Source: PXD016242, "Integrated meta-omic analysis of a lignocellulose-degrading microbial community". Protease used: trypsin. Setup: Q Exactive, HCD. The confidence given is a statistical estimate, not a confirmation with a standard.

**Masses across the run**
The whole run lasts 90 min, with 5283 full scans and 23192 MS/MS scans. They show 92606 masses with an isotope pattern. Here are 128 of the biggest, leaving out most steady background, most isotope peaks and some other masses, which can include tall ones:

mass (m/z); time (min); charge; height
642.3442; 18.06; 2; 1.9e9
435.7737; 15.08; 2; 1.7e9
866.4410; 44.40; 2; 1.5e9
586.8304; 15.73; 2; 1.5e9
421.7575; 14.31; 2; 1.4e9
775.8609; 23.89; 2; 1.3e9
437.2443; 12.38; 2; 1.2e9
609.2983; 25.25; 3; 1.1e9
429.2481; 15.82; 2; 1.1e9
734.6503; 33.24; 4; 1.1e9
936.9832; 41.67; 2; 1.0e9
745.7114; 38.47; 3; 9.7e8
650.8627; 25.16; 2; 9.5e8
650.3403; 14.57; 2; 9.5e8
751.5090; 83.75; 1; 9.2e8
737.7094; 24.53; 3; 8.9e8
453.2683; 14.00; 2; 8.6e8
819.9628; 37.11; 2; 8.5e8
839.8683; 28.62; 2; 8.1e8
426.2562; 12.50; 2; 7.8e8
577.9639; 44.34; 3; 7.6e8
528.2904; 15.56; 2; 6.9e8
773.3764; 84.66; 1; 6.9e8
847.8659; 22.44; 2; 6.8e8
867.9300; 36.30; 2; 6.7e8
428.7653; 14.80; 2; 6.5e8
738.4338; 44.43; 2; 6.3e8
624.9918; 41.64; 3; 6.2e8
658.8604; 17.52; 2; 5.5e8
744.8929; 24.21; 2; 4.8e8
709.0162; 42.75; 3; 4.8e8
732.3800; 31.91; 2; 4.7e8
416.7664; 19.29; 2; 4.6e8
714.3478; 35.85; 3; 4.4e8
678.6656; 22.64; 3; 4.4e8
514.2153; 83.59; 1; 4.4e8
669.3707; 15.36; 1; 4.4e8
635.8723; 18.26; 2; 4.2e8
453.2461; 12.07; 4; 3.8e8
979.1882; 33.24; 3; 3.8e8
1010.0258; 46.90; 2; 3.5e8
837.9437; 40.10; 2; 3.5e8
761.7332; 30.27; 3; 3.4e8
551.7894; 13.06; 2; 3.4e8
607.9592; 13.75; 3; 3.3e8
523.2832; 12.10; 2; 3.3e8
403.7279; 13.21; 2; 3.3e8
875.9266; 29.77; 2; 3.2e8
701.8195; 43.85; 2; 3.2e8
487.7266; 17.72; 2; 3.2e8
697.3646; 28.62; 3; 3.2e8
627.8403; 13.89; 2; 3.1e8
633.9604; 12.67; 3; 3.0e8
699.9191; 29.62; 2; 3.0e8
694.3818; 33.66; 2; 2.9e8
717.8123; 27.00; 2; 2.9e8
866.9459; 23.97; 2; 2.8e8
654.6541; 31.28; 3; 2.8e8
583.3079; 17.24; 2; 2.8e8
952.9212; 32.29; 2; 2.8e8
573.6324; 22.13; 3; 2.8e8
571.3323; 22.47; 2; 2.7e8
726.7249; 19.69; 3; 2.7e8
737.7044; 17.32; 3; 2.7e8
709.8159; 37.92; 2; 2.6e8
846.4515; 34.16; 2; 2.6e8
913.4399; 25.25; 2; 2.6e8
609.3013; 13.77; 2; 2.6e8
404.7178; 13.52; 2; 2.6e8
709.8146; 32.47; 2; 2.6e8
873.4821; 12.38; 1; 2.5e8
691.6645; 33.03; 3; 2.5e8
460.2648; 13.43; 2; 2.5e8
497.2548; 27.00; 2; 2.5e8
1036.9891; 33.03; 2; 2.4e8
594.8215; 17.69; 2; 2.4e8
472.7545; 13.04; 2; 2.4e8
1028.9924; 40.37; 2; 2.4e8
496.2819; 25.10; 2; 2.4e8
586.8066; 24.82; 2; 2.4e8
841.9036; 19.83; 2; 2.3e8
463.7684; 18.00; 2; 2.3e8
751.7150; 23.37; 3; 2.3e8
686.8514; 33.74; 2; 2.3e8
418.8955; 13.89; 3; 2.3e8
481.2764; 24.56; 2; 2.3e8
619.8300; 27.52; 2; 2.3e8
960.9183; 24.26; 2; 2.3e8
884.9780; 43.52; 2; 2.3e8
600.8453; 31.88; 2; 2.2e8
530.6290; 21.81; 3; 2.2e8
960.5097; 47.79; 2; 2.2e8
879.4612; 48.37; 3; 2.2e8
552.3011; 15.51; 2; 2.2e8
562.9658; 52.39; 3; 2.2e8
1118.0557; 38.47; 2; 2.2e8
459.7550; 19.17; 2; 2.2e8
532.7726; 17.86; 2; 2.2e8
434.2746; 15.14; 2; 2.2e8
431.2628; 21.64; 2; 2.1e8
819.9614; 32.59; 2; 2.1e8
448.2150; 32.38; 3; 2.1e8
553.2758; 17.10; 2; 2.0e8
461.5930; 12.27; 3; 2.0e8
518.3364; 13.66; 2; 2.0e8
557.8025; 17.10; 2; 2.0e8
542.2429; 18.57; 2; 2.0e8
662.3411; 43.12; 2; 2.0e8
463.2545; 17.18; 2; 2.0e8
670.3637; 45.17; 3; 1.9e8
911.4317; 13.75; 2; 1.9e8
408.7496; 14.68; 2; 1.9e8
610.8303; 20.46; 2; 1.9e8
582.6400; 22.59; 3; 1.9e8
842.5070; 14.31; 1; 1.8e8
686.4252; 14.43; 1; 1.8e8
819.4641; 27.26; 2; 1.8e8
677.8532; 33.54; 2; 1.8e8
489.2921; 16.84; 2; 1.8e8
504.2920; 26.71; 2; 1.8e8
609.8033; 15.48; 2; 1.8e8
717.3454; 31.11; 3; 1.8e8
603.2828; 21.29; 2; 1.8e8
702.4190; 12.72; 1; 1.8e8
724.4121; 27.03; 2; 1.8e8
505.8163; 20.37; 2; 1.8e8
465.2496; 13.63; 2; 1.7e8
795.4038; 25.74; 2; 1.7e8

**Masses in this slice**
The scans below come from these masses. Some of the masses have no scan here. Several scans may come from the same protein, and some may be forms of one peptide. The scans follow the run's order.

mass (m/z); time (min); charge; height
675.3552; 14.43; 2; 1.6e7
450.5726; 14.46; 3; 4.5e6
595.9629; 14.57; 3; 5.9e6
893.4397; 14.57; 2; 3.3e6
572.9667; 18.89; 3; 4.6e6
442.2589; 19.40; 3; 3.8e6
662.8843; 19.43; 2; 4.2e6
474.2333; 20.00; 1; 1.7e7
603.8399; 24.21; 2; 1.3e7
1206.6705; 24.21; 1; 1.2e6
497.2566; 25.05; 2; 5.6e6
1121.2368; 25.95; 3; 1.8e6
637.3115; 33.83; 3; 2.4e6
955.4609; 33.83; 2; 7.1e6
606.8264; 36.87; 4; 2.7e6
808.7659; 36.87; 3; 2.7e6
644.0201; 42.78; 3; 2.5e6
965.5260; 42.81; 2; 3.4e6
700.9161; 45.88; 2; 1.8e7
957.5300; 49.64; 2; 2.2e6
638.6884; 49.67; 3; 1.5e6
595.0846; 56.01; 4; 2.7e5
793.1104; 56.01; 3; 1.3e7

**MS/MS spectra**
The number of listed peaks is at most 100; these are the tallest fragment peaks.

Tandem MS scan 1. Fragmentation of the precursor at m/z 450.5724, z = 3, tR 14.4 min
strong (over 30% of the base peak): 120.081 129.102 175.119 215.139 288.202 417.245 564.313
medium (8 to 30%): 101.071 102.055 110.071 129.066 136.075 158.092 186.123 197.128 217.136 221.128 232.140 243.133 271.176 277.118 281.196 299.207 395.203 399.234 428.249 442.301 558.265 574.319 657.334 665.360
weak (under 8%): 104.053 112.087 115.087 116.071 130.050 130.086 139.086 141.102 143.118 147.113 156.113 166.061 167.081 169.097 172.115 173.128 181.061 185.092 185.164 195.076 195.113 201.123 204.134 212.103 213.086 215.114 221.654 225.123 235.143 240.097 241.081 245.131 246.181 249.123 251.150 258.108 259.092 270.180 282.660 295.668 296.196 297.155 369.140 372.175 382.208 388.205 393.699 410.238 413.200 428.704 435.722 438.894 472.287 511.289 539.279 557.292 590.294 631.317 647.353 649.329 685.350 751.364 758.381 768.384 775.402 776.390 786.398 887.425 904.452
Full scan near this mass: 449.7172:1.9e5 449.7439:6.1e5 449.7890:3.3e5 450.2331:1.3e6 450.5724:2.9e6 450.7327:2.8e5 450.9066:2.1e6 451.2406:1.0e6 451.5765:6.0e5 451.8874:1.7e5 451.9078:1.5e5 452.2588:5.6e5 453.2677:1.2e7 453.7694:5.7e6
Ranked matches:
  GKLEEQTFEIR: near certain, 99%
Assignments: {"120.081": "immonium F", "288.202": "y2", "417.245": "y3", "564.313": "y4", "175.119": "y1", "215.139": "int(LE-CO)", "186.123": "b2", "243.133": "int(LE)", "665.360": "y5", "102.055": "immonium E", "101.071": "immonium Q", "281.196": "b3-H2O", "399.234": "y3-H2O", "158.092": "y1-NH3", "221.128": "int(TF-CO)", "428.249": "b4", "271.176": "y2-NH3", "299.207": "b3", "277.118": "int(FE)", "169.097": "b2-NH3", "141.102": "b3-H2O^2", "240.097": "int(EQ-H2O)", "557.292": "b5", "249.123": "int(TF)", "241.081": "int(EE-H2O)", "282.660": "y4^2", "372.175": "int(LEE)", "410.238": "b4-H2O", "225.123": "int(LE-H2O)", "258.108": "int(EQ)", "904.452": "y7-H2O", "539.279": "b5-H2O", "768.384": "b7-H2O", "776.390": "y6-NH3", "685.350": "b6", "393.699": "b7^2", "647.353": "y5-H2O", "786.398": "b7", "775.402": "y6-H2O", "388.205": "y6-H2O^2", "112.087": "immonium R-NH3", "259.092": "int(EE)"}

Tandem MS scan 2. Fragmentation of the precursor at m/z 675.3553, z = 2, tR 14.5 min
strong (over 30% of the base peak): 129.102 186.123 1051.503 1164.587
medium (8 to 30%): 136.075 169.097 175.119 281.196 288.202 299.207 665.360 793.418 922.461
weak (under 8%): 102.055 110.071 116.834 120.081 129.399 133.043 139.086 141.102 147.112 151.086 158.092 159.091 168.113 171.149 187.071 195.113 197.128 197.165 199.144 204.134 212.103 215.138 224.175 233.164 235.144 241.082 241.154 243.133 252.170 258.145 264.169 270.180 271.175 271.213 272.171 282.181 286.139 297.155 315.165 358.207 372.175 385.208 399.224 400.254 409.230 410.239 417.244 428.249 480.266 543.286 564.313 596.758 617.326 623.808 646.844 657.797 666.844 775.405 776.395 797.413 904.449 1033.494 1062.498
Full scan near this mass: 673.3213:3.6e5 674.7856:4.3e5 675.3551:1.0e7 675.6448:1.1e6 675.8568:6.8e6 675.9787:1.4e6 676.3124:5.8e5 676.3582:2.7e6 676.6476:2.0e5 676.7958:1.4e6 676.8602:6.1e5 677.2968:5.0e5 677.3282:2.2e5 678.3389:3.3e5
The same neutral mass as scan 1, at another charge and at about the same time. Shared peaks include that scan's b2, b3, b4, y1, y2, y3, y4 and y5.
Ranked matches:
  GKLEEQTFEIR: near certain, 99%
Assignments: {"186.123": "b2", "1164.587": "y9", "1051.503": "y8", "922.461": "y7", "288.202": "y2", "281.196": "b3-H2O", "299.207": "b3", "175.119": "y1", "793.418": "y6", "665.360": "y5", "169.097": "b2-NH3", "243.133": "int(LE)", "215.138": "int(LE-CO)", "564.313": "y4", "120.081": "immonium F", "417.244": "y3", "1033.494": "y8-H2O", "428.249": "b4", "776.395": "y6-NH3", "646.844": "y10^2", "904.449": "y7-H2O", "271.213": "a3", "666.844": "precursor-NH3^2", "410.239": "b4-H2O", "158.092": "y1-NH3", "372.175": "int(LEE)", "271.175": "y2-NH3", "282.181": "b3-NH3", "400.254": "a4", "168.113": "b2-H2O", "102.055": "immonium E", "775.405": "y6-H2O", "1062.498": "b9"}

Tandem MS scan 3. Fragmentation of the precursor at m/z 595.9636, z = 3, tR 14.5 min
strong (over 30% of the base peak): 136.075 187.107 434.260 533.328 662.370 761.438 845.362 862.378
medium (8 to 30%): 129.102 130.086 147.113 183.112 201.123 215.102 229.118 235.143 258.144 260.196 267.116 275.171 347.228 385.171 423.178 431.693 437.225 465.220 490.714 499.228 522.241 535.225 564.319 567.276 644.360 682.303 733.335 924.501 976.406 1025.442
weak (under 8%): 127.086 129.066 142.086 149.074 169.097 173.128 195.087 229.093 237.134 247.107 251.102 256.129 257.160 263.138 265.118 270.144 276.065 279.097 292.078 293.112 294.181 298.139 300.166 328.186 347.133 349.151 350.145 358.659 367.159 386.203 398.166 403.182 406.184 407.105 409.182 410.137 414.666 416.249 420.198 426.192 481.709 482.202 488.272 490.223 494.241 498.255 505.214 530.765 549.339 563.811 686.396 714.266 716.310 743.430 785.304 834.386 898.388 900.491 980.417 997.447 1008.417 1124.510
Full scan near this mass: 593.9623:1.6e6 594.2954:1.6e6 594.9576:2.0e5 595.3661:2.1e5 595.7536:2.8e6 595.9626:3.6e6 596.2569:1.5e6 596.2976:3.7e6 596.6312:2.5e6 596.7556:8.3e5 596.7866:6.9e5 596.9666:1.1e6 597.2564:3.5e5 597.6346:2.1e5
Ranked matches:
  GGNVHGPNEYVEVSSLK: near certain, 99%
Assignments: {"136.075": "immonium Y", "187.107": "int(VS)", "662.370": "y6", "761.438": "y7", "862.378": "b9", "434.260": "y4", "533.328": "y5", "147.113": "y1", "1025.442": "b10", "129.102": "y1-H2O", "229.118": "int(VE)", "347.228": "y3", "465.220": "b5", "733.335": "b8", "644.360": "y6-H2O", "130.086": "y1-NH3", "201.123": "int(SL)", "235.143": "int(YV-CO)", "260.196": "y2", "924.501": "y8", "522.241": "b6", "437.225": "a5", "423.178": "b9-NH3^2", "431.693": "b9^2", "183.112": "int(SL-H2O)", "834.386": "a9", "1008.417": "b10-NH3", "398.166": "int(GPNE)", "997.447": "a10", "229.093": "b3", "195.087": "int(HG)", "169.097": "int(VS-H2O)", "406.184": "int(HGPN)", "265.118": "int(EY-CO)", "293.112": "int(EY)", "263.138": "int(YV)", "173.128": "int(SL-CO)", "716.310": "b8-NH3", "237.134": "int(VH)", "403.182": "int(EVSS)", "505.214": "b6-NH3", "358.659": "b8-NH3^2", "1124.510": "b11", "743.430": "y7-H2O", "328.186": "int(VEV)", "416.249": "y4-H2O"}

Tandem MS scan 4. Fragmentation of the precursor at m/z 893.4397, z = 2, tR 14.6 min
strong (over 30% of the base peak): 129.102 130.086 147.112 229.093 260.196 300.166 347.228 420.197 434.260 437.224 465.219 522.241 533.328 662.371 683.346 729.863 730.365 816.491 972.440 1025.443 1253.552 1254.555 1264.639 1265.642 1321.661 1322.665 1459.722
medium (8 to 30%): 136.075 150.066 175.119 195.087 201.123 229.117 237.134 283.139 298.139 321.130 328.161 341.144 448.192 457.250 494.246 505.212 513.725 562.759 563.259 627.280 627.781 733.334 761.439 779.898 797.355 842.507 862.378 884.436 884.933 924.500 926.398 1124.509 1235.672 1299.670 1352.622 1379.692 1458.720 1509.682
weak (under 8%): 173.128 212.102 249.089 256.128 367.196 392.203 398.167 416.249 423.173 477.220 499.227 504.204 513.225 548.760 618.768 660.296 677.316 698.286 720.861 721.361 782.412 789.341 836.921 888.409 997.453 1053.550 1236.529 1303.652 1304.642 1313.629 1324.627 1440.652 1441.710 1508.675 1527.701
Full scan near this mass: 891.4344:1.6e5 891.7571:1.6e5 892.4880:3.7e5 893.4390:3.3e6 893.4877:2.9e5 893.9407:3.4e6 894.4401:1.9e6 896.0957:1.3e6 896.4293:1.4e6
The same neutral mass as scan 3, at another charge and at about the same time. Shared peaks include scan 3's y1, y2, y3, y4, y5, y6, y7 and y8.
Ranked matches:
  GGNVHGPNEYVEVSSLK: near certain, 99%
Assignments: {"1322.665": "y12+i", "465.219": "b5", "437.224": "a5", "1321.661": "y12", "229.093": "b3", "730.365": "y13^2+i", "434.260": "y4", "729.863": "y13^2", "522.241": "b6", "147.112": "y1", "300.166": "a4", "1265.642": "y11+i", "129.102": "y1-H2O", "1264.639": "y11", "1459.722": "y13+i", "533.328": "y5", "1254.555": "b12+i", "347.228": "y3", "260.196": "y2", "130.086": "y1-NH3", "1253.552": "b12", "662.371": "y6", "1025.443": "b10", "1458.720": "y13", "195.087": "int(HG)", "328.161": "b4", "1124.509": "b11", "862.378": "b9", "136.075": "immonium Y", "494.246": "a6", "884.933": "precursor-NH3^2", "627.781": "b12^2+i", "505.212": "b6-NH3", "1352.622": "b13", "229.117": "int(VE)", "201.123": "int(SL)", "761.439": "y7", "627.280": "b12^2", "448.192": "b5-NH3", "924.500": "y8", "563.259": "b11^2+i", "341.144": "int(PNE)", "237.134": "int(VH)", "1509.682": "b15-H2O+i", "562.759": "b11^2", "733.334": "b8", "884.436": "precursor-H2O^2", "398.167": "int(GPNE)", "173.128": "int(SL-CO)", "1053.550": "y9", "504.204": "int(PNEY)", "1304.642": "y12-NH3", "212.102": "int(PN)", "513.225": "b10^2", "1508.675": "b15-H2O", "416.249": "y4-H2O", "1324.627": "a13", "618.768": "b12-NH3^2", "997.453": "a10", "721.361": "y13-H2O^2+i", "720.861": "y13-H2O^2", "1236.529": "b12-NH3", "1303.652": "y12-H2O"}

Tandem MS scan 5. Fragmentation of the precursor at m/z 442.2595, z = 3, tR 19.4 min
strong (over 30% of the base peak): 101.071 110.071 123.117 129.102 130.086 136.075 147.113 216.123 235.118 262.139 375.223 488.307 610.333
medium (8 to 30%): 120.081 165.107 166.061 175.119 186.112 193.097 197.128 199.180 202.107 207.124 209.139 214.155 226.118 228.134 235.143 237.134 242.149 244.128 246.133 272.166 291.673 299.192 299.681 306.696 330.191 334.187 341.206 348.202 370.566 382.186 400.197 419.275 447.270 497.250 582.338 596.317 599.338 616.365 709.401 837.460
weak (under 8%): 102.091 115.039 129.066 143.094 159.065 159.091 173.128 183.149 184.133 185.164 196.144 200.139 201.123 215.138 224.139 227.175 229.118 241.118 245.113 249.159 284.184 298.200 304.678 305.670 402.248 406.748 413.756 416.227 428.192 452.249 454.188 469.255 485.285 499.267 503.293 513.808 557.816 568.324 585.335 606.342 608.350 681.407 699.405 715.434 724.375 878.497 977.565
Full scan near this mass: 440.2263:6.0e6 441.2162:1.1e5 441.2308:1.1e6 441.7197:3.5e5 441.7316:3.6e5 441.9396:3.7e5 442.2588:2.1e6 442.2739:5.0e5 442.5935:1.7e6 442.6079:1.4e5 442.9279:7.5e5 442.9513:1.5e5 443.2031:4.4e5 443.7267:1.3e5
Ranked matches:
  LPHVYVQIIDK: near certain, 99%
Assignments: {"262.139": "y2", "235.118": "int(PH)", "136.075": "immonium Y", "147.113": "y1", "110.071": "immonium H", "129.102": "y1-H2O", "375.223": "y3", "101.071": "immonium Q", "130.086": "y1-NH3", "488.307": "y4", "610.333": "b5", "237.134": "int(HV)", "599.338": "y5-NH3", "447.270": "b4", "348.202": "b3", "334.187": "int(PHV)", "709.401": "b6", "497.250": "int(PHVY)", "209.139": "int(HV-CO)", "199.180": "int(II-CO)", "400.197": "int(HVY)", "596.317": "int(PHVYV)", "616.365": "y5", "244.128": "y2-H2O", "299.681": "y5-H2O^2", "582.338": "a5", "330.191": "b3-H2O", "242.149": "int(QI)", "207.124": "int(PH-CO)", "419.275": "a4", "837.460": "b7", "214.155": "int(QI-CO)", "228.134": "int(VQ)", "227.175": "int(II)", "229.118": "int(ID)", "245.113": "y2-NH3", "878.497": "y7", "557.816": "y9^2", "724.375": "int(PHVYVQ)", "977.565": "y8", "224.139": "b4^2", "681.407": "a6", "715.434": "y6", "200.139": "int(VQ-CO)", "606.342": "y10^2", "499.267": "int(HVYV)", "201.123": "int(ID-CO)", "305.670": "b5^2", "183.149": "a2"}

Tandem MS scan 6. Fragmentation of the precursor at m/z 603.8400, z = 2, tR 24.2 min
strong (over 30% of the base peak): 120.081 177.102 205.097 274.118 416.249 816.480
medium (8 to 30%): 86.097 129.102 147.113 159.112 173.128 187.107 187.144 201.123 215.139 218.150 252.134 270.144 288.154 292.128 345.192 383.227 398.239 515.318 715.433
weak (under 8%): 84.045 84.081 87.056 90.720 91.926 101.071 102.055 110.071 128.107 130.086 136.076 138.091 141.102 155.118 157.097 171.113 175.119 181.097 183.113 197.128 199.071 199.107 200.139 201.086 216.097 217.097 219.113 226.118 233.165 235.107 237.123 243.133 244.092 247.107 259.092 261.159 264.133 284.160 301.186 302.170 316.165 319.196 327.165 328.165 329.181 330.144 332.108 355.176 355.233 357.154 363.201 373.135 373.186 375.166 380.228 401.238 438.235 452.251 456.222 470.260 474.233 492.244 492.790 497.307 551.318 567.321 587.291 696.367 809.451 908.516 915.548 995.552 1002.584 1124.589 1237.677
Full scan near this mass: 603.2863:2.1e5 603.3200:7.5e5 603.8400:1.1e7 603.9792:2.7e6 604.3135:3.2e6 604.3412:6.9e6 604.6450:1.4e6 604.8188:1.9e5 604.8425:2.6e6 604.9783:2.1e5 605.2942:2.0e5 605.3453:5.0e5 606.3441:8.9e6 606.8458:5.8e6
Ranked matches:
  GFSVTISVPTAK: near certain, 99%
Assignments: {"416.249": "y4", "177.102": "a2", "120.081": "immonium F", "274.118": "b3-H2O", "816.480": "y8", "205.097": "b2", "159.112": "int(SV-CO)", "292.128": "b3", "86.097": "immonium L/I", "715.433": "y7", "398.239": "y4-H2O", "218.150": "y2", "201.123": "y2-NH3", "187.144": "int(TI-CO)", "288.154": "int(SVT)", "270.144": "int(PTA)", "215.139": "int(TI)", "187.107": "int(SV)", "252.134": "int(PTA-H2O)", "129.102": "y1-H2O", "515.318": "y5", "147.113": "y1", "373.186": "b4-H2O", "1002.584": "y10", "284.160": "int(SVP)", "319.196": "y3", "302.170": "y3-NH3", "915.548": "y9", "181.097": "int(PT-H2O)", "84.081": "immonium K-NH3", "130.086": "y1-NH3", "199.107": "int(PT)", "492.790": "y10-H2O^2", "200.139": "y2-H2O", "171.113": "int(PT-CO)", "217.097": "int(FS-H2O)", "264.133": "a3", "235.107": "int(FS)", "197.128": "int(VP)", "492.244": "b5", "301.186": "y3-H2O", "497.307": "y5-H2O", "474.233": "b5-H2O", "401.238": "int(SVTI)"}

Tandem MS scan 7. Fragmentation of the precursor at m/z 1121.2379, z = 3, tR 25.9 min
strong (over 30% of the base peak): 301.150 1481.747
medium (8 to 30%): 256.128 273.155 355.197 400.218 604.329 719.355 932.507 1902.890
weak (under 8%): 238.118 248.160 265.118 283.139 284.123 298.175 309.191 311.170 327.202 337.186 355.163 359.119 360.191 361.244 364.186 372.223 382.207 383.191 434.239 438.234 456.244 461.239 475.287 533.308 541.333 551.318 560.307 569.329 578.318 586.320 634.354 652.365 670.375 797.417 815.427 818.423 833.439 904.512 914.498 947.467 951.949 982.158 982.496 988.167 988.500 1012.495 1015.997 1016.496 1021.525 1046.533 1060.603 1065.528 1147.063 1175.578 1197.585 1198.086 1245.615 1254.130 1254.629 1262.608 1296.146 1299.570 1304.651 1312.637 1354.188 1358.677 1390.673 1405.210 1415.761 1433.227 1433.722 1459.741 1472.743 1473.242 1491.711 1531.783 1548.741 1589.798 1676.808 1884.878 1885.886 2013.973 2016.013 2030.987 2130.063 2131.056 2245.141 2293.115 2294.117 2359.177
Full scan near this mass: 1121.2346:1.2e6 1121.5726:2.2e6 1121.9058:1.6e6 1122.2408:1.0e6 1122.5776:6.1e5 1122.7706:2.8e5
Ranked matches:
  SNVVPGTVTLTYVKPEQGTQSEVEVDENLTK: near certain, 99%
Assignments: {"301.150": "b3", "1481.747": "y27^2", "1902.890": "y17", "400.218": "b4", "256.128": "int(PGT)", "355.197": "int(KPE)", "273.155": "a3", "604.329": "y5", "719.355": "y6", "1473.242": "y27-NH3^2", "947.467": "y8", "337.186": "int(KPE-H2O)", "2030.987": "y18", "1198.086": "y21^2+i", "569.329": "int(PGTVTL)", "1046.533": "y9", "238.118": "int(PGT-H2O)", "1262.608": "y11", "1304.651": "y23^2", "475.287": "y4", "818.423": "y7", "1016.496": "y18^2+i", "372.223": "a4", "456.244": "int(PGTVT)", "1472.743": "y27-H2O^2", "1254.629": "y22^2+i", "1197.585": "y21^2", "248.160": "y2", "2131.056": "y19+i", "1015.997": "y18^2", "1433.722": "y26^2+i", "1885.886": "y17-H2O+i", "951.949": "y17^2", "1548.741": "y14", "1147.063": "y20^2", "1175.578": "y10", "361.244": "y3", "2294.117": "y20+i", "2130.063": "y19", "1676.808": "y15", "1884.878": "y17-H2O", "265.118": "int(TY)", "1354.188": "y24^2", "355.163": "int(PEQ)", "1065.528": "y19^2", "1254.130": "y22^2", "1390.673": "y12", "283.139": "b3-H2O", "383.191": "b4-NH3", "1433.227": "y26^2", "1245.615": "y22-NH3^2", "586.320": "y5-H2O", "2293.115": "y20", "2013.973": "y18-NH3", "359.119": "int(DEN)", "1491.711": "y13", "1296.146": "y23-NH3^2", "284.123": "b3-NH3", "364.186": "int(TYV)", "382.207": "b4-H2O"}

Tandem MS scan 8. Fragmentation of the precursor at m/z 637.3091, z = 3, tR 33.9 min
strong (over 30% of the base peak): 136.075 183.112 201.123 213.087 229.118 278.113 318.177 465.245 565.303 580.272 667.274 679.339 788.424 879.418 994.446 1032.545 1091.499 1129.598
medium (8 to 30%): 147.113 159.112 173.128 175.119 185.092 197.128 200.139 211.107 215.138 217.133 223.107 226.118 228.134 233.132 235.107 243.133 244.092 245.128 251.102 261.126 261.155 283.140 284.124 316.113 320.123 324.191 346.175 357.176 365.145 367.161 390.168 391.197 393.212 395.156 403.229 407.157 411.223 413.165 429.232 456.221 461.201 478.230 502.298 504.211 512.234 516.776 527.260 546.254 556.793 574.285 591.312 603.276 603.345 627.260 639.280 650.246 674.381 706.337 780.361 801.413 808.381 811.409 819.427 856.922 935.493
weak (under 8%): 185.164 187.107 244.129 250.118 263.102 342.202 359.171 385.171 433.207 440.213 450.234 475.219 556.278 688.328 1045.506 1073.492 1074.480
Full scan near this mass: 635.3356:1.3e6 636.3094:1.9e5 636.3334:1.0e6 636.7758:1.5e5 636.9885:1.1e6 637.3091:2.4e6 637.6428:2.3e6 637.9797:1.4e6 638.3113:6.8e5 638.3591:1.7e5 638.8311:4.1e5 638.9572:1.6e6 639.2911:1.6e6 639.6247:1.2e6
Ranked matches:
  EVLSYNLPDAEVDFGNK: near certain, 99%
Assignments: {"136.075": "immonium Y", "201.123": "a2", "1091.499": "y10", "465.245": "y4", "580.272": "y5", "679.339": "y6", "994.446": "y9", "879.418": "y8", "229.118": "b2", "318.177": "y3", "365.145": "int(SYN)", "546.254": "y10^2", "413.165": "int(PDAE)", "284.124": "int(PDA)", "324.191": "b3-H2O", "411.223": "b4-H2O", "808.381": "y7", "478.230": "int(LSYN)", "211.107": "b2-H2O", "627.260": "int(PDAEVD)", "147.113": "y1", "261.155": "y2", "574.285": "b5-H2O", "316.113": "int(DAE)", "801.413": "b7-H2O", "391.197": "int(YNL)", "320.123": "int(DFG)", "706.337": "b6", "819.427": "b7", "512.234": "int(PDAEV)", "429.232": "b4", "342.202": "b3", "688.328": "b6-H2O", "1074.480": "y10-NH3", "1073.492": "y10-H2O", "244.129": "y2-NH3", "440.213": "y8^2"}

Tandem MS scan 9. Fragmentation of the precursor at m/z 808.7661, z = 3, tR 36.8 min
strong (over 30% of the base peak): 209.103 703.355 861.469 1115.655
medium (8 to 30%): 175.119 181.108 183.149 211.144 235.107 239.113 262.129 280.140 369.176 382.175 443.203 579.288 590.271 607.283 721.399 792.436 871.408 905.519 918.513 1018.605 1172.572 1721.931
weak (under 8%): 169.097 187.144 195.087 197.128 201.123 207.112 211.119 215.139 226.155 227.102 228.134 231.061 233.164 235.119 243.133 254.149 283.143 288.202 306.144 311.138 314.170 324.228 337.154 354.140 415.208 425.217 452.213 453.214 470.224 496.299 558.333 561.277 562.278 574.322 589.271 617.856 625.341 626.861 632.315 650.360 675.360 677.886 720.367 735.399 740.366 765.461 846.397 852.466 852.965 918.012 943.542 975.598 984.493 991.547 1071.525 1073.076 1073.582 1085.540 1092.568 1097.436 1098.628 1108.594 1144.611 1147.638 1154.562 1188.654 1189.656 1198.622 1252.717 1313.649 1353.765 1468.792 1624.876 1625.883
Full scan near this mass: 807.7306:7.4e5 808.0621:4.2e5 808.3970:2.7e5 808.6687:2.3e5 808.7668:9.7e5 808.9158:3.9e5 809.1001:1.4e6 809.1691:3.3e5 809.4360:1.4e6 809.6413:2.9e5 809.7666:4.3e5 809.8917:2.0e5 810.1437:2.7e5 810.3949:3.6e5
Ranked matches:
  HAAYFLPGVDTHPLIAASQFLR: near certain, 99%
Assignments: {"1115.655": "y10", "209.103": "b2", "861.469": "y16^2", "703.355": "b6", "181.108": "a2", "262.129": "b3-H2O", "792.436": "y7", "1721.931": "y16", "280.140": "b3", "905.519": "y8", "369.176": "int(PGVD)", "607.283": "int(PGVDTH)", "590.271": "b5", "183.149": "int(LP-CO)", "211.144": "int(LP)", "382.175": "int(AYF)", "443.203": "b4", "175.119": "y1", "235.107": "int(AY)", "239.113": "int(TH)", "918.513": "y17^2+i", "721.399": "y6", "1018.605": "y9", "1172.572": "b11", "675.360": "a6", "306.144": "int(AAY)", "1252.717": "y11", "1468.792": "y13", "918.012": "y17^2", "562.278": "a5", "1353.765": "y12", "415.208": "a4", "650.360": "y5", "453.214": "int(AAYF)", "617.856": "y11-H2O^2", "311.138": "int(YF)", "1071.525": "b10", "207.112": "int(AY-CO)", "1108.594": "y20^2", "470.224": "int(PGVDT)", "254.149": "int(PGV)", "1154.562": "b11-H2O", "283.143": "int(YF-CO)", "852.965": "y16-H2O^2+i", "1073.582": "y19^2+i", "1625.883": "y15+i", "235.119": "int(HP)", "324.228": "int(PLI)", "1098.628": "y10-NH3", "211.119": "int(TH-CO)", "558.333": "y10^2", "626.861": "y11^2", "991.547": "y18^2", "1624.876": "y15", "852.466": "y16-H2O^2", "354.140": "int(DTH)", "288.202": "y2", "1073.076": "y19^2"}

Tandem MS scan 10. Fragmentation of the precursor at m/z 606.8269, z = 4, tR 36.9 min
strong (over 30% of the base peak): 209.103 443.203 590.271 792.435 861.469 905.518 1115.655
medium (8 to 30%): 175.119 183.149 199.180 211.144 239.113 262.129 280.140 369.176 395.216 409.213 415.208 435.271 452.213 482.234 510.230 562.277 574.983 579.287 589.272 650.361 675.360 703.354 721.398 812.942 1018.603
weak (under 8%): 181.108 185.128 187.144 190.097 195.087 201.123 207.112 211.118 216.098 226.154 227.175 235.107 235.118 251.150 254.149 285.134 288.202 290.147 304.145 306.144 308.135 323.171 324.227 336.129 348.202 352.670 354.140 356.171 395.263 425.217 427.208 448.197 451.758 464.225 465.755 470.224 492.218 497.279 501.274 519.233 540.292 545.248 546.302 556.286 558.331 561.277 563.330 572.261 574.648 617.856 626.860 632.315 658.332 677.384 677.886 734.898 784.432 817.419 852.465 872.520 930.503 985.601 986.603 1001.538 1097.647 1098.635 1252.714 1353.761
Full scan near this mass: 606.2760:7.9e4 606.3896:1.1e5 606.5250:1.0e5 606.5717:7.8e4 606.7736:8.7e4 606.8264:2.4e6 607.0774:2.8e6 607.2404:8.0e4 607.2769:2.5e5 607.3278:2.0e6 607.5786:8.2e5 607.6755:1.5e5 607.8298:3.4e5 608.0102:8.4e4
Same neutral mass as scan 9, at another charge and at about the same time. Recurring here: scan 9's y8, y9, y10, y10^2, y11, y11^2, y12 and y16^2.
Ranked matches:
  HAAYFLPGVDTHPLIAASQFLR: near certain, 99%
Assignments: {"1115.655": "y10", "590.271": "b5", "443.203": "b4", "792.435": "y7", "861.469": "y16^2", "209.103": "b2", "905.518": "y8", "562.277": "a5", "703.354": "b6", "280.140": "b3", "721.398": "y6", "369.176": "int(PGVD)", "650.361": "y5", "262.129": "b3-H2O", "812.942": "y15^2", "211.144": "int(LP)", "175.119": "y1", "183.149": "int(LP-CO)", "675.360": "a6", "415.208": "a4", "1018.603": "y9", "574.983": "y16^3+i", "199.180": "int(LI-CO)", "435.271": "y3", "239.113": "int(TH)", "181.108": "a2", "1252.714": "y11", "235.118": "int(HP)", "574.648": "y16^3", "563.330": "y4", "254.149": "int(PGV)", "617.856": "y11-H2O^2", "227.175": "int(LI)", "784.432": "y14^2", "354.140": "int(DTH)", "470.224": "int(PGVDT)", "306.144": "int(AAY)", "324.227": "int(PLI)", "558.331": "y10^2", "626.860": "y11^2", "1098.635": "y10-NH3", "1353.761": "y12", "235.107": "int(AY)", "288.202": "y2", "572.261": "b5-H2O", "734.898": "y13^2", "546.302": "y4-NH3", "395.263": "int(PLIA)", "677.886": "y12^2+i", "216.098": "int(SQ)", "185.128": "int(IA)", "1097.647": "y10-H2O", "211.118": "int(TH-CO)", "336.129": "int(DTH-H2O)", "677.384": "y12^2", "348.202": "int(HPL)", "207.112": "int(AY-CO)"}

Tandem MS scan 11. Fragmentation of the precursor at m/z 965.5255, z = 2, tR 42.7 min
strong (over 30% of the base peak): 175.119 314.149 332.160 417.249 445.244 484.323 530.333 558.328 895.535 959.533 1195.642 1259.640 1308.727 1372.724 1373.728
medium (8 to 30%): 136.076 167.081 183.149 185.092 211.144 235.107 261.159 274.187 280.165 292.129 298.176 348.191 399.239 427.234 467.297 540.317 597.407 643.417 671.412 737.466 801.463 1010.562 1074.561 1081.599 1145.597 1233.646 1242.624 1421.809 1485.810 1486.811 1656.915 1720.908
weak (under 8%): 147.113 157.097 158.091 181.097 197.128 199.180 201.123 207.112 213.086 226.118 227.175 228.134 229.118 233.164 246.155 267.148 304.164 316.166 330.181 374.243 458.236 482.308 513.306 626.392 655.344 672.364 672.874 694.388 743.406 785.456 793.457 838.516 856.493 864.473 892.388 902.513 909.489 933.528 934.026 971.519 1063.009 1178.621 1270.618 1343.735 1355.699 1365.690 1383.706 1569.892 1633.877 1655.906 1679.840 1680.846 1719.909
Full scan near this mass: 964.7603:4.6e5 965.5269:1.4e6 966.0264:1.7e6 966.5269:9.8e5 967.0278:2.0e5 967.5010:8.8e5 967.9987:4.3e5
Ranked matches:
  LPSFLINADGTGM[Oxidation]IPIVR: near certain, 99%
Assignments: {"445.244": "b4", "332.160": "int(PSF)", "484.323": "y4", "1195.642": "y12-CH4SO", "417.249": "a4", "558.328": "b5", "1259.640": "y12", "530.333": "a5", "314.149": "int(PSF-H2O)", "1308.727": "y13-CH4SO", "895.535": "y9-CH4SO", "1373.728": "y13+i", "1372.724": "y13", "959.533": "y9", "175.119": "y1", "1010.562": "y10-CH4SO", "298.176": "b3", "1074.561": "y10", "185.092": "int(PS)", "211.144": "b2", "1145.597": "y11", "1081.599": "y11-CH4SO", "183.149": "a2", "427.234": "b4-H2O", "280.165": "b3-H2O", "540.317": "b5-H2O", "1421.809": "y14-CH4SO", "167.081": "int(PS-H2O)", "1486.811": "y14+i", "643.417": "a6", "1656.915": "y16-CH4SO+i", "261.159": "int(FL)", "467.297": "y4-NH3", "671.412": "b6", "235.107": "int(SF)", "1485.810": "y14", "801.463": "y7", "348.191": "int(SFL)", "1720.908": "y16+i", "597.407": "y5", "274.187": "y2", "737.466": "y7-CH4SO", "1242.624": "y12-NH3", "233.164": "int(FL-CO)", "1655.906": "y16-CH4SO", "207.112": "int(SF-CO)", "1719.909": "y16", "902.513": "y8", "227.175": "int(LI)", "1355.699": "y13-NH3", "374.243": "int(FLI)", "157.097": "int(PS-CO)", "934.026": "precursor-CH4SO^2+i", "785.456": "b7", "971.519": "b9", "330.181": "int(SFL-H2O)", "199.180": "int(LI-CO)", "228.134": "int(IN)", "743.406": "y14^2", "838.516": "y8-CH4SO", "158.091": "y1-NH3", "856.493": "b8", "933.528": "precursor-CH4SO^2"}

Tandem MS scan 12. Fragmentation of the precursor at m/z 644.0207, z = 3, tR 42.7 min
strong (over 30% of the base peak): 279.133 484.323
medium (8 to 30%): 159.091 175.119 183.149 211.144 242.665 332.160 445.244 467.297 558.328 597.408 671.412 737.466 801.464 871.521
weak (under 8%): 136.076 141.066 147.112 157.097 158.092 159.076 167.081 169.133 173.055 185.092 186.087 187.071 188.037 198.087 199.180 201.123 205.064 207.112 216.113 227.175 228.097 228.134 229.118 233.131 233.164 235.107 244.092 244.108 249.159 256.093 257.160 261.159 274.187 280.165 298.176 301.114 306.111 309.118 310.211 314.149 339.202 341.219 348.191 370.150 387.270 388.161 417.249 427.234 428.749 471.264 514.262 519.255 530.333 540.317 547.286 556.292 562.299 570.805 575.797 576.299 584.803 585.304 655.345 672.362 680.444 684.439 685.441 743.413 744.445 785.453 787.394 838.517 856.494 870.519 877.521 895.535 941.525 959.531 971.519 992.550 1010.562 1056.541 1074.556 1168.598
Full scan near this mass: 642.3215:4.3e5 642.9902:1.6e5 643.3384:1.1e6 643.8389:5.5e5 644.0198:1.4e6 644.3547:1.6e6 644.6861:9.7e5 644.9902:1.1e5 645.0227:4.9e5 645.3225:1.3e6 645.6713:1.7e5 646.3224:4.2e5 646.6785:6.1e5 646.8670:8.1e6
Same neutral mass as scan 11, at another charge and at about the same time. Recurring here: scan 11's y1, y2, y4, y5, y7, y9, y10 and y14^2.
Ranked matches:
  LPSFLINADGTGM[Oxidation]IPIVR: near certain, 99%
Assignments: {"484.323": "y4", "597.408": "y5", "175.119": "y1", "445.244": "b4", "737.466": "y7-CH4SO", "558.328": "b5", "801.464": "y7", "211.144": "b2", "183.149": "a2", "242.665": "y4^2", "332.160": "int(PSF)", "467.297": "y4-NH3", "671.412": "b6", "205.064": "int(GM[Oxidation])", "530.333": "a5", "417.249": "a4", "785.453": "b7", "387.270": "y3", "274.187": "y2", "680.444": "y6-CH4SO", "314.149": "int(PSF-H2O)", "257.160": "y2-NH3", "744.445": "y6", "185.092": "int(PS)", "895.535": "y9-CH4SO", "186.087": "int(NA)", "235.107": "int(SF)", "141.066": "int(GT-H2O)", "348.191": "int(SFL)", "158.092": "y1-NH3", "1168.598": "b12-H2O", "971.519": "b9", "298.176": "b3", "228.134": "int(IN)", "261.159": "int(FL)", "207.112": "int(SF-CO)", "199.180": "int(LI-CO)", "157.097": "int(PS-CO)", "959.531": "y9", "540.317": "b5-H2O", "471.264": "y9-H2O^2", "280.165": "b3-H2O", "301.114": "int(NAD)", "310.211": "int(PIV)", "743.413": "y14^2", "1010.562": "y10-CH4SO", "941.525": "y9-H2O", "838.517": "y8-CH4SO", "427.234": "b4-H2O", "233.164": "int(FL-CO)", "856.494": "b8", "159.076": "int(GT)", "167.081": "int(PS-H2O)", "187.071": "int(AD)", "244.092": "int(ADG)", "1056.541": "y10-H2O", "1074.556": "y10", "306.111": "int(TGM[Oxidation])", "341.219": "int(LIN)", "173.055": "int(DG)", "227.175": "int(LI)"}

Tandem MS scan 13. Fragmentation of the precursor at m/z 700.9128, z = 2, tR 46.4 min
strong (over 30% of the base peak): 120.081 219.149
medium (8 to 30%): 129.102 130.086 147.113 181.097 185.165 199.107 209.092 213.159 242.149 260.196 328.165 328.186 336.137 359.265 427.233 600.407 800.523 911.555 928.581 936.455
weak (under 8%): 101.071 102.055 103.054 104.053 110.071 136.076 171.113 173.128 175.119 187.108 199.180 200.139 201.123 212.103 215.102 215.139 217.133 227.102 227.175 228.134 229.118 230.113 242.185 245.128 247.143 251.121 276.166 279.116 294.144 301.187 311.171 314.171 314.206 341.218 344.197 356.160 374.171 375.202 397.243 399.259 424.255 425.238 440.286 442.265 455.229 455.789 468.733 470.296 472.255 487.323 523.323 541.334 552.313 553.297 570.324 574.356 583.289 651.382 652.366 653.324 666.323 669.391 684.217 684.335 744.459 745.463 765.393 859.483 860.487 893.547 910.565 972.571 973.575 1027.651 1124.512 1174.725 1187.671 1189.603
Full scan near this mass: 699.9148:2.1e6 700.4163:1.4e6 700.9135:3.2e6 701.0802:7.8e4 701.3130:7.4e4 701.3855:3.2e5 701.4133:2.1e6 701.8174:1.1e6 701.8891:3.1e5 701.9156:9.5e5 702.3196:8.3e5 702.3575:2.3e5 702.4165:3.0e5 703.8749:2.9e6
Ranked matches:
  EPFVQTVLQVLK: near certain, 99%
Assignments: {"120.081": "immonium F", "219.149": "int(FV-CO)", "800.523": "y7", "928.581": "y8", "147.113": "y1", "911.555": "y8-NH3", "129.102": "y1-H2O", "600.407": "y5", "209.092": "b2-H2O", "260.196": "y2", "130.086": "y1-NH3", "199.107": "a2", "242.149": "int(LQ)", "359.265": "y3", "341.218": "int(VLQ)", "228.134": "int(VQ)", "487.323": "y4", "356.160": "b3-H2O", "455.229": "b4-H2O", "1027.651": "y9", "101.071": "immonium Q", "247.143": "int(FV)", "442.265": "int(QTVL)", "217.133": "int(PF-CO)", "455.789": "y8-H2O^2", "245.128": "int(PF)", "227.102": "b2", "201.123": "int(TV)", "230.113": "int(QT)", "212.103": "int(QT-H2O)", "1174.725": "y10", "684.335": "b6-H2O", "374.171": "b3", "910.565": "y8-H2O", "102.055": "a1", "173.128": "int(TV-CO)", "470.296": "y4-NH3", "583.289": "b5-H2O", "472.255": "int(PFVQ)", "344.197": "int(PFV)", "242.185": "y2-H2O", "314.206": "int(TVL)", "375.202": "int(FVQ)", "440.286": "int(VLQV)", "200.139": "int(VQ-CO)"}
Looks chimeric with: IVDVIDGINSLIK [z=2] - b2 213.159, b3 328.186, y5 574.356, y7 744.459, y8 859.483, y9 972.571

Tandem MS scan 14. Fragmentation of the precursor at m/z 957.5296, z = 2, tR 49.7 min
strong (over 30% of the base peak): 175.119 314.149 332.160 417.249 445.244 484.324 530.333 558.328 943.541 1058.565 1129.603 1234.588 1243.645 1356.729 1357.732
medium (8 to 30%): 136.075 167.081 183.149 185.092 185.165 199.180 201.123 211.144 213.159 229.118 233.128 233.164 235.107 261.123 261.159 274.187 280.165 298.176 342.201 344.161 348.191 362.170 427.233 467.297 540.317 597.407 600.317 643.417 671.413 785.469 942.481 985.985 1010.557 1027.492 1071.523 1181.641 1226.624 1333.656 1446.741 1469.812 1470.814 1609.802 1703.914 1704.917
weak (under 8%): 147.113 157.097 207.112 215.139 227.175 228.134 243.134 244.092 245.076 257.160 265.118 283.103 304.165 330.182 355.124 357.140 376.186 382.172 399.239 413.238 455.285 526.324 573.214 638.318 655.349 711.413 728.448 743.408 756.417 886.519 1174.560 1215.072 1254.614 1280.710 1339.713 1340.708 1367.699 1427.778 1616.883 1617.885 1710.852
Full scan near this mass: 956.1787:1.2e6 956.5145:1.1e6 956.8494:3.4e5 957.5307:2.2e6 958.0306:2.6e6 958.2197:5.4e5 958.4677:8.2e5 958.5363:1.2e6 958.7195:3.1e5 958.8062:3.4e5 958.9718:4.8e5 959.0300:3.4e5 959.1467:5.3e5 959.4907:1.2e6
Relative to scan 11, this peptide measures about 15.99 Da lighter. Recurring here: that scan's b3, b4, b5, b6, y1, y2, y4 and y5. Shifted by that mass: that scan's y8 to 886.519, y9 to 943.541, y10 to 1058.565, y12 to 1243.645, y13 to 1356.729.
Ranked matches:
  LPSFLINADGTGMIPIVR: near certain, 99%
Assignments: {"1243.645": "y12", "445.244": "b4", "484.324": "y4", "943.541": "y9", "1357.732": "y13+i", "1356.729": "y13", "332.160": "int(PSF)", "417.249": "a4", "558.328": "b5", "1058.565": "y10", "530.333": "a5", "314.149": "int(PSF-H2O)", "175.119": "y1", "211.144": "b2", "1470.814": "y14+i", "185.165": "int(IV-CO)", "183.149": "a2", "213.159": "int(IV)", "298.176": "b3", "1469.812": "y14", "185.092": "int(PS)", "1704.917": "y16+i", "427.233": "b4-H2O", "280.165": "b3-H2O", "540.317": "b5-H2O", "261.159": "int(FL)", "235.107": "int(SF)", "467.297": "y4-NH3", "1703.914": "y16", "167.081": "int(PS-H2O)", "643.417": "a6", "671.413": "b6", "597.407": "y5", "348.191": "int(SFL)", "1226.624": "y12-NH3", "199.180": "int(LI-CO)", "274.187": "y2", "233.164": "int(FL-CO)", "227.175": "int(LI)", "886.519": "y8", "1617.885": "y15+i", "207.112": "int(SF-CO)", "1340.708": "y13-NH3+i", "1616.883": "y15", "157.097": "int(PS-CO)", "330.182": "int(SFL-H2O)", "1339.713": "y13-NH3", "228.134": "int(IN)", "244.092": "int(ADG)", "257.160": "y2-NH3", "728.448": "y6"}

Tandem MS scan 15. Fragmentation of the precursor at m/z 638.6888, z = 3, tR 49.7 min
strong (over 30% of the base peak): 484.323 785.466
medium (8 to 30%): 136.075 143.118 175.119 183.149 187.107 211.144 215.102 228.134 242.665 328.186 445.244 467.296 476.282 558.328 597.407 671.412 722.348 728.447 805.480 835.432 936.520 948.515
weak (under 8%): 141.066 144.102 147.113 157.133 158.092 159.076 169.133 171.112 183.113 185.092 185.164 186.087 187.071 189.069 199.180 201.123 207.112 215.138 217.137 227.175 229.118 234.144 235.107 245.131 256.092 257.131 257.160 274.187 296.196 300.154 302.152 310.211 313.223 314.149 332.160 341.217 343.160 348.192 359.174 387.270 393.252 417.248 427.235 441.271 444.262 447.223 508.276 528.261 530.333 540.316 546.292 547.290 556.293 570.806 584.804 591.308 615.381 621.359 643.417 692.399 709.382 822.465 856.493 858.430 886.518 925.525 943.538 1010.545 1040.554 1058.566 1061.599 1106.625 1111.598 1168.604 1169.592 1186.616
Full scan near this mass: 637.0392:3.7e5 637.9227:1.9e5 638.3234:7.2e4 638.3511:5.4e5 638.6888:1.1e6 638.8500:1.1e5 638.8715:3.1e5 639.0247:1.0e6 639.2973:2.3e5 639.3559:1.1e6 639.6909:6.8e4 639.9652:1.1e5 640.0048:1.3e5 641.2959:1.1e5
The same neutral mass as scan 14, at another charge and at about the same time. Recurring here: that scan's y1, y2, y4, y5, y6, y8, y9 and y10.
Ranked matches:
  LPSFLINADGTGMIPIVR: near certain, 99%
Assignments: {"484.323": "y4", "597.407": "y5", "175.119": "y1", "242.665": "y4^2", "558.328": "b5", "445.244": "b4", "211.144": "b2", "728.447": "y6", "183.149": "a2", "467.296": "y4-NH3", "671.412": "b6", "199.180": "int(LI-CO)", "332.160": "int(PSF)", "227.175": "int(LI)", "530.333": "a5", "943.538": "y9", "387.270": "y3", "217.137": "int(MI-CO)", "417.248": "a4", "274.187": "y2", "257.160": "y2-NH3", "235.107": "int(SF)", "886.518": "y8", "158.092": "y1-NH3", "314.149": "int(PSF-H2O)", "348.192": "int(SFL)", "856.493": "b8", "185.092": "int(PS)", "1186.616": "b12", "186.087": "int(NA)", "310.211": "int(PIV)", "540.316": "b5-H2O", "427.235": "b4-H2O", "643.417": "a6", "1040.554": "y10-H2O", "302.152": "int(GMI)", "141.066": "int(GT-H2O)", "1058.566": "y10", "245.131": "int(MI)", "1168.604": "b12-H2O", "159.076": "int(GT)", "207.112": "int(SF-CO)", "189.069": "int(GM)", "187.071": "int(AD)", "925.525": "y9-H2O", "1169.592": "b12-NH3"}
Looks chimeric with: GIGLMLAIDFVK [z=2] - y1 147.113, b2 171.112, b3 228.134, b4 341.217, y3 393.252, y4 508.276, y5 621.359, y6 692.399, y7 805.480, y8 936.520, y10 1106.625

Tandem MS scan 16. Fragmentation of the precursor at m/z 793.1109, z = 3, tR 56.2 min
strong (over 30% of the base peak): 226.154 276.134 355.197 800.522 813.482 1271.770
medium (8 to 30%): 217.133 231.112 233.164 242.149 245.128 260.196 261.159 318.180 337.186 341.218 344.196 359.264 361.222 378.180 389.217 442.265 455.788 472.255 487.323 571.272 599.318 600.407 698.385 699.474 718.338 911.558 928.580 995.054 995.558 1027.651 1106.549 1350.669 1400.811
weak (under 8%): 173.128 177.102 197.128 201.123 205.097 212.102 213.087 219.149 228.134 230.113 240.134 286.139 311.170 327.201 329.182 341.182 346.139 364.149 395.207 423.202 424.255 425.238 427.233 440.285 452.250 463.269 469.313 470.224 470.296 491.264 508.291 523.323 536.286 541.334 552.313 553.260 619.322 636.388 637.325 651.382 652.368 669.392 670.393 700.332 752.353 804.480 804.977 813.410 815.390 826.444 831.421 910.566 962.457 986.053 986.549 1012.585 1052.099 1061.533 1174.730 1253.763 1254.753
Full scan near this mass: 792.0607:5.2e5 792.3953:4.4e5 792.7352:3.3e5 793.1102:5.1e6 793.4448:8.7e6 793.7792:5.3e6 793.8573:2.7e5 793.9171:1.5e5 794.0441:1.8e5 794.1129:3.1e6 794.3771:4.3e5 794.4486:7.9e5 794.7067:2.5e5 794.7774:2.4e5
Compared with scan 13, this peptide measures about 976.50 Da heavier. The peaks in common include that scan's y2, y3, y4, y5, y7, y8 and y9. Shifted by that mass: that scan's b3 to 1350.669 (b12 here).
Ranked matches:
  AGFLFTDPKEPFVQTVLQVLK: near certain, 99%
Assignments: {"276.134": "b3", "226.154": "int(PK)", "1271.770": "y11", "355.197": "int(PKE)", "813.482": "y14^2", "800.522": "y7", "928.580": "y8", "600.407": "y5", "361.222": "a4", "260.196": "y2", "233.164": "int(FL-CO)", "389.217": "b4", "242.149": "int(LQ)", "341.218": "int(VLQ)", "995.558": "y17^2+i", "699.474": "y6", "698.385": "int(PKEPFV)", "261.159": "int(FL)", "359.264": "y3", "487.323": "y4", "1027.651": "y9", "344.196": "int(PFV)", "995.054": "y17^2", "911.558": "y8-NH3", "245.128": "int(PF)", "1400.811": "y12", "1350.669": "b12", "337.186": "int(PKE-H2O)", "599.318": "int(PKEPF)", "318.180": "int(GFL)", "1106.549": "b10", "472.255": "int(PFVQ)", "455.788": "y8-H2O^2", "217.133": "int(PF-CO)", "442.265": "int(QTVL)", "508.291": "a5", "228.134": "int(VQ)", "804.977": "y14-NH3^2", "341.182": "int(DPK)", "470.296": "y4-NH3", "1254.753": "y11-NH3", "311.170": "int(VQT-H2O)", "536.286": "b5", "201.123": "int(TV)", "346.139": "int(FTD-H2O)", "205.097": "int(GF)", "364.149": "int(FTD)", "470.224": "int(DPKE)", "619.322": "b6-H2O", "804.480": "y14-H2O^2", "636.388": "y11^2", "452.250": "int(PKEP)", "986.549": "y17-NH3^2", "469.313": "y4-H2O", "173.128": "int(TV-CO)", "910.566": "y8-H2O", "329.182": "int(VQT)", "212.102": "int(QT-H2O)", "752.353": "b7", "177.102": "int(GF-CO)", "1253.763": "y11-H2O", "440.285": "int(VLQV)", "230.113": "int(QT)", "213.087": "int(DP)", "986.053": "y17-H2O^2"}

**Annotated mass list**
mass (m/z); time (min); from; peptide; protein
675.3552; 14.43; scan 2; GKLEEQTFEIR; Succinyl-diaminopimelate desuccinylase (B5Y693)
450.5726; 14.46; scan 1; GKLEEQTFEIR; Succinyl-diaminopimelate desuccinylase (B5Y693)
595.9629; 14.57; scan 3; GGNVHGPNEYVEVSSLK; Succinyl-diaminopimelate desuccinylase (B5Y693)
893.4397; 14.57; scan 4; GGNVHGPNEYVEVSSLK; Succinyl-diaminopimelate desuccinylase (B5Y693)
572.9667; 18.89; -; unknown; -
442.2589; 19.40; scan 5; LPHVYVQIIDK; Succinyl-diaminopimelate desuccinylase (B5Y693)
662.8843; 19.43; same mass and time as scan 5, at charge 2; LPHVYVQIIDK; Succinyl-diaminopimelate desuccinylase (B5Y693)
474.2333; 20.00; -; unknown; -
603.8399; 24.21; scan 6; GFSVTISVPTAK; Succinyl-diaminopimelate desuccinylase (B5Y693)
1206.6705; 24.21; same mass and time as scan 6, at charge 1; GFSVTISVPTAK; Succinyl-diaminopimelate desuccinylase (B5Y693)
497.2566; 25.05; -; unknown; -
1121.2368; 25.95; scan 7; SNVVPGTVTLTYVKPEQGTQSEVEVDENLTK; Succinyl-diaminopimelate desuccinylase (B5Y693)
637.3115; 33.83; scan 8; EVLSYNLPDAEVDFGNK; Succinyl-diaminopimelate desuccinylase (B5Y693)
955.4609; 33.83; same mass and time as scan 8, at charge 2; EVLSYNLPDAEVDFGNK; Succinyl-diaminopimelate desuccinylase (B5Y693)
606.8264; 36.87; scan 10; HAAYFLPGVDTHPLIAASQFLR; Succinyl-diaminopimelate desuccinylase (B5Y693)
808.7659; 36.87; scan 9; HAAYFLPGVDTHPLIAASQFLR; Succinyl-diaminopimelate desuccinylase (B5Y693)
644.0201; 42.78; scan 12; LPSFLINADGTGM[Oxidation]IPIVR; Succinyl-diaminopimelate desuccinylase (B5Y693)
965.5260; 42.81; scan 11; LPSFLINADGTGM[Oxidation]IPIVR; Succinyl-diaminopimelate desuccinylase (B5Y693)
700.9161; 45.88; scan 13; EPFVQTVLQVLK; Succinyl-diaminopimelate desuccinylase (B5Y693)
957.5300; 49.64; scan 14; LPSFLINADGTGMIPIVR; Succinyl-diaminopimelate desuccinylase (B5Y693)
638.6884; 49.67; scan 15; LPSFLINADGTGMIPIVR; Succinyl-diaminopimelate desuccinylase (B5Y693)
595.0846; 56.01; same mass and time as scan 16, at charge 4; AGFLFTDPKEPFVQTVLQVLK; Succinyl-diaminopimelate desuccinylase (B5Y693)
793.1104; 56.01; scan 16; AGFLFTDPKEPFVQTVLQVLK; Succinyl-diaminopimelate desuccinylase (B5Y693)

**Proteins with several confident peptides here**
- Scans 1, 2, 3, 4, 5, 6, 7, 8, 9, 10, 11, 12, 13, 14, 15 and 16: 10 peptides of Succinyl-diaminopimelate desuccinylase (COPRO5265_1515, B5Y693, Coprothermobacter proteolyticus). These scans cover residues 155-172, 176-187, 192-202, 210-231, 247-277, 336-352, 355-375, 409-425 and 427-437 of its 441 residues.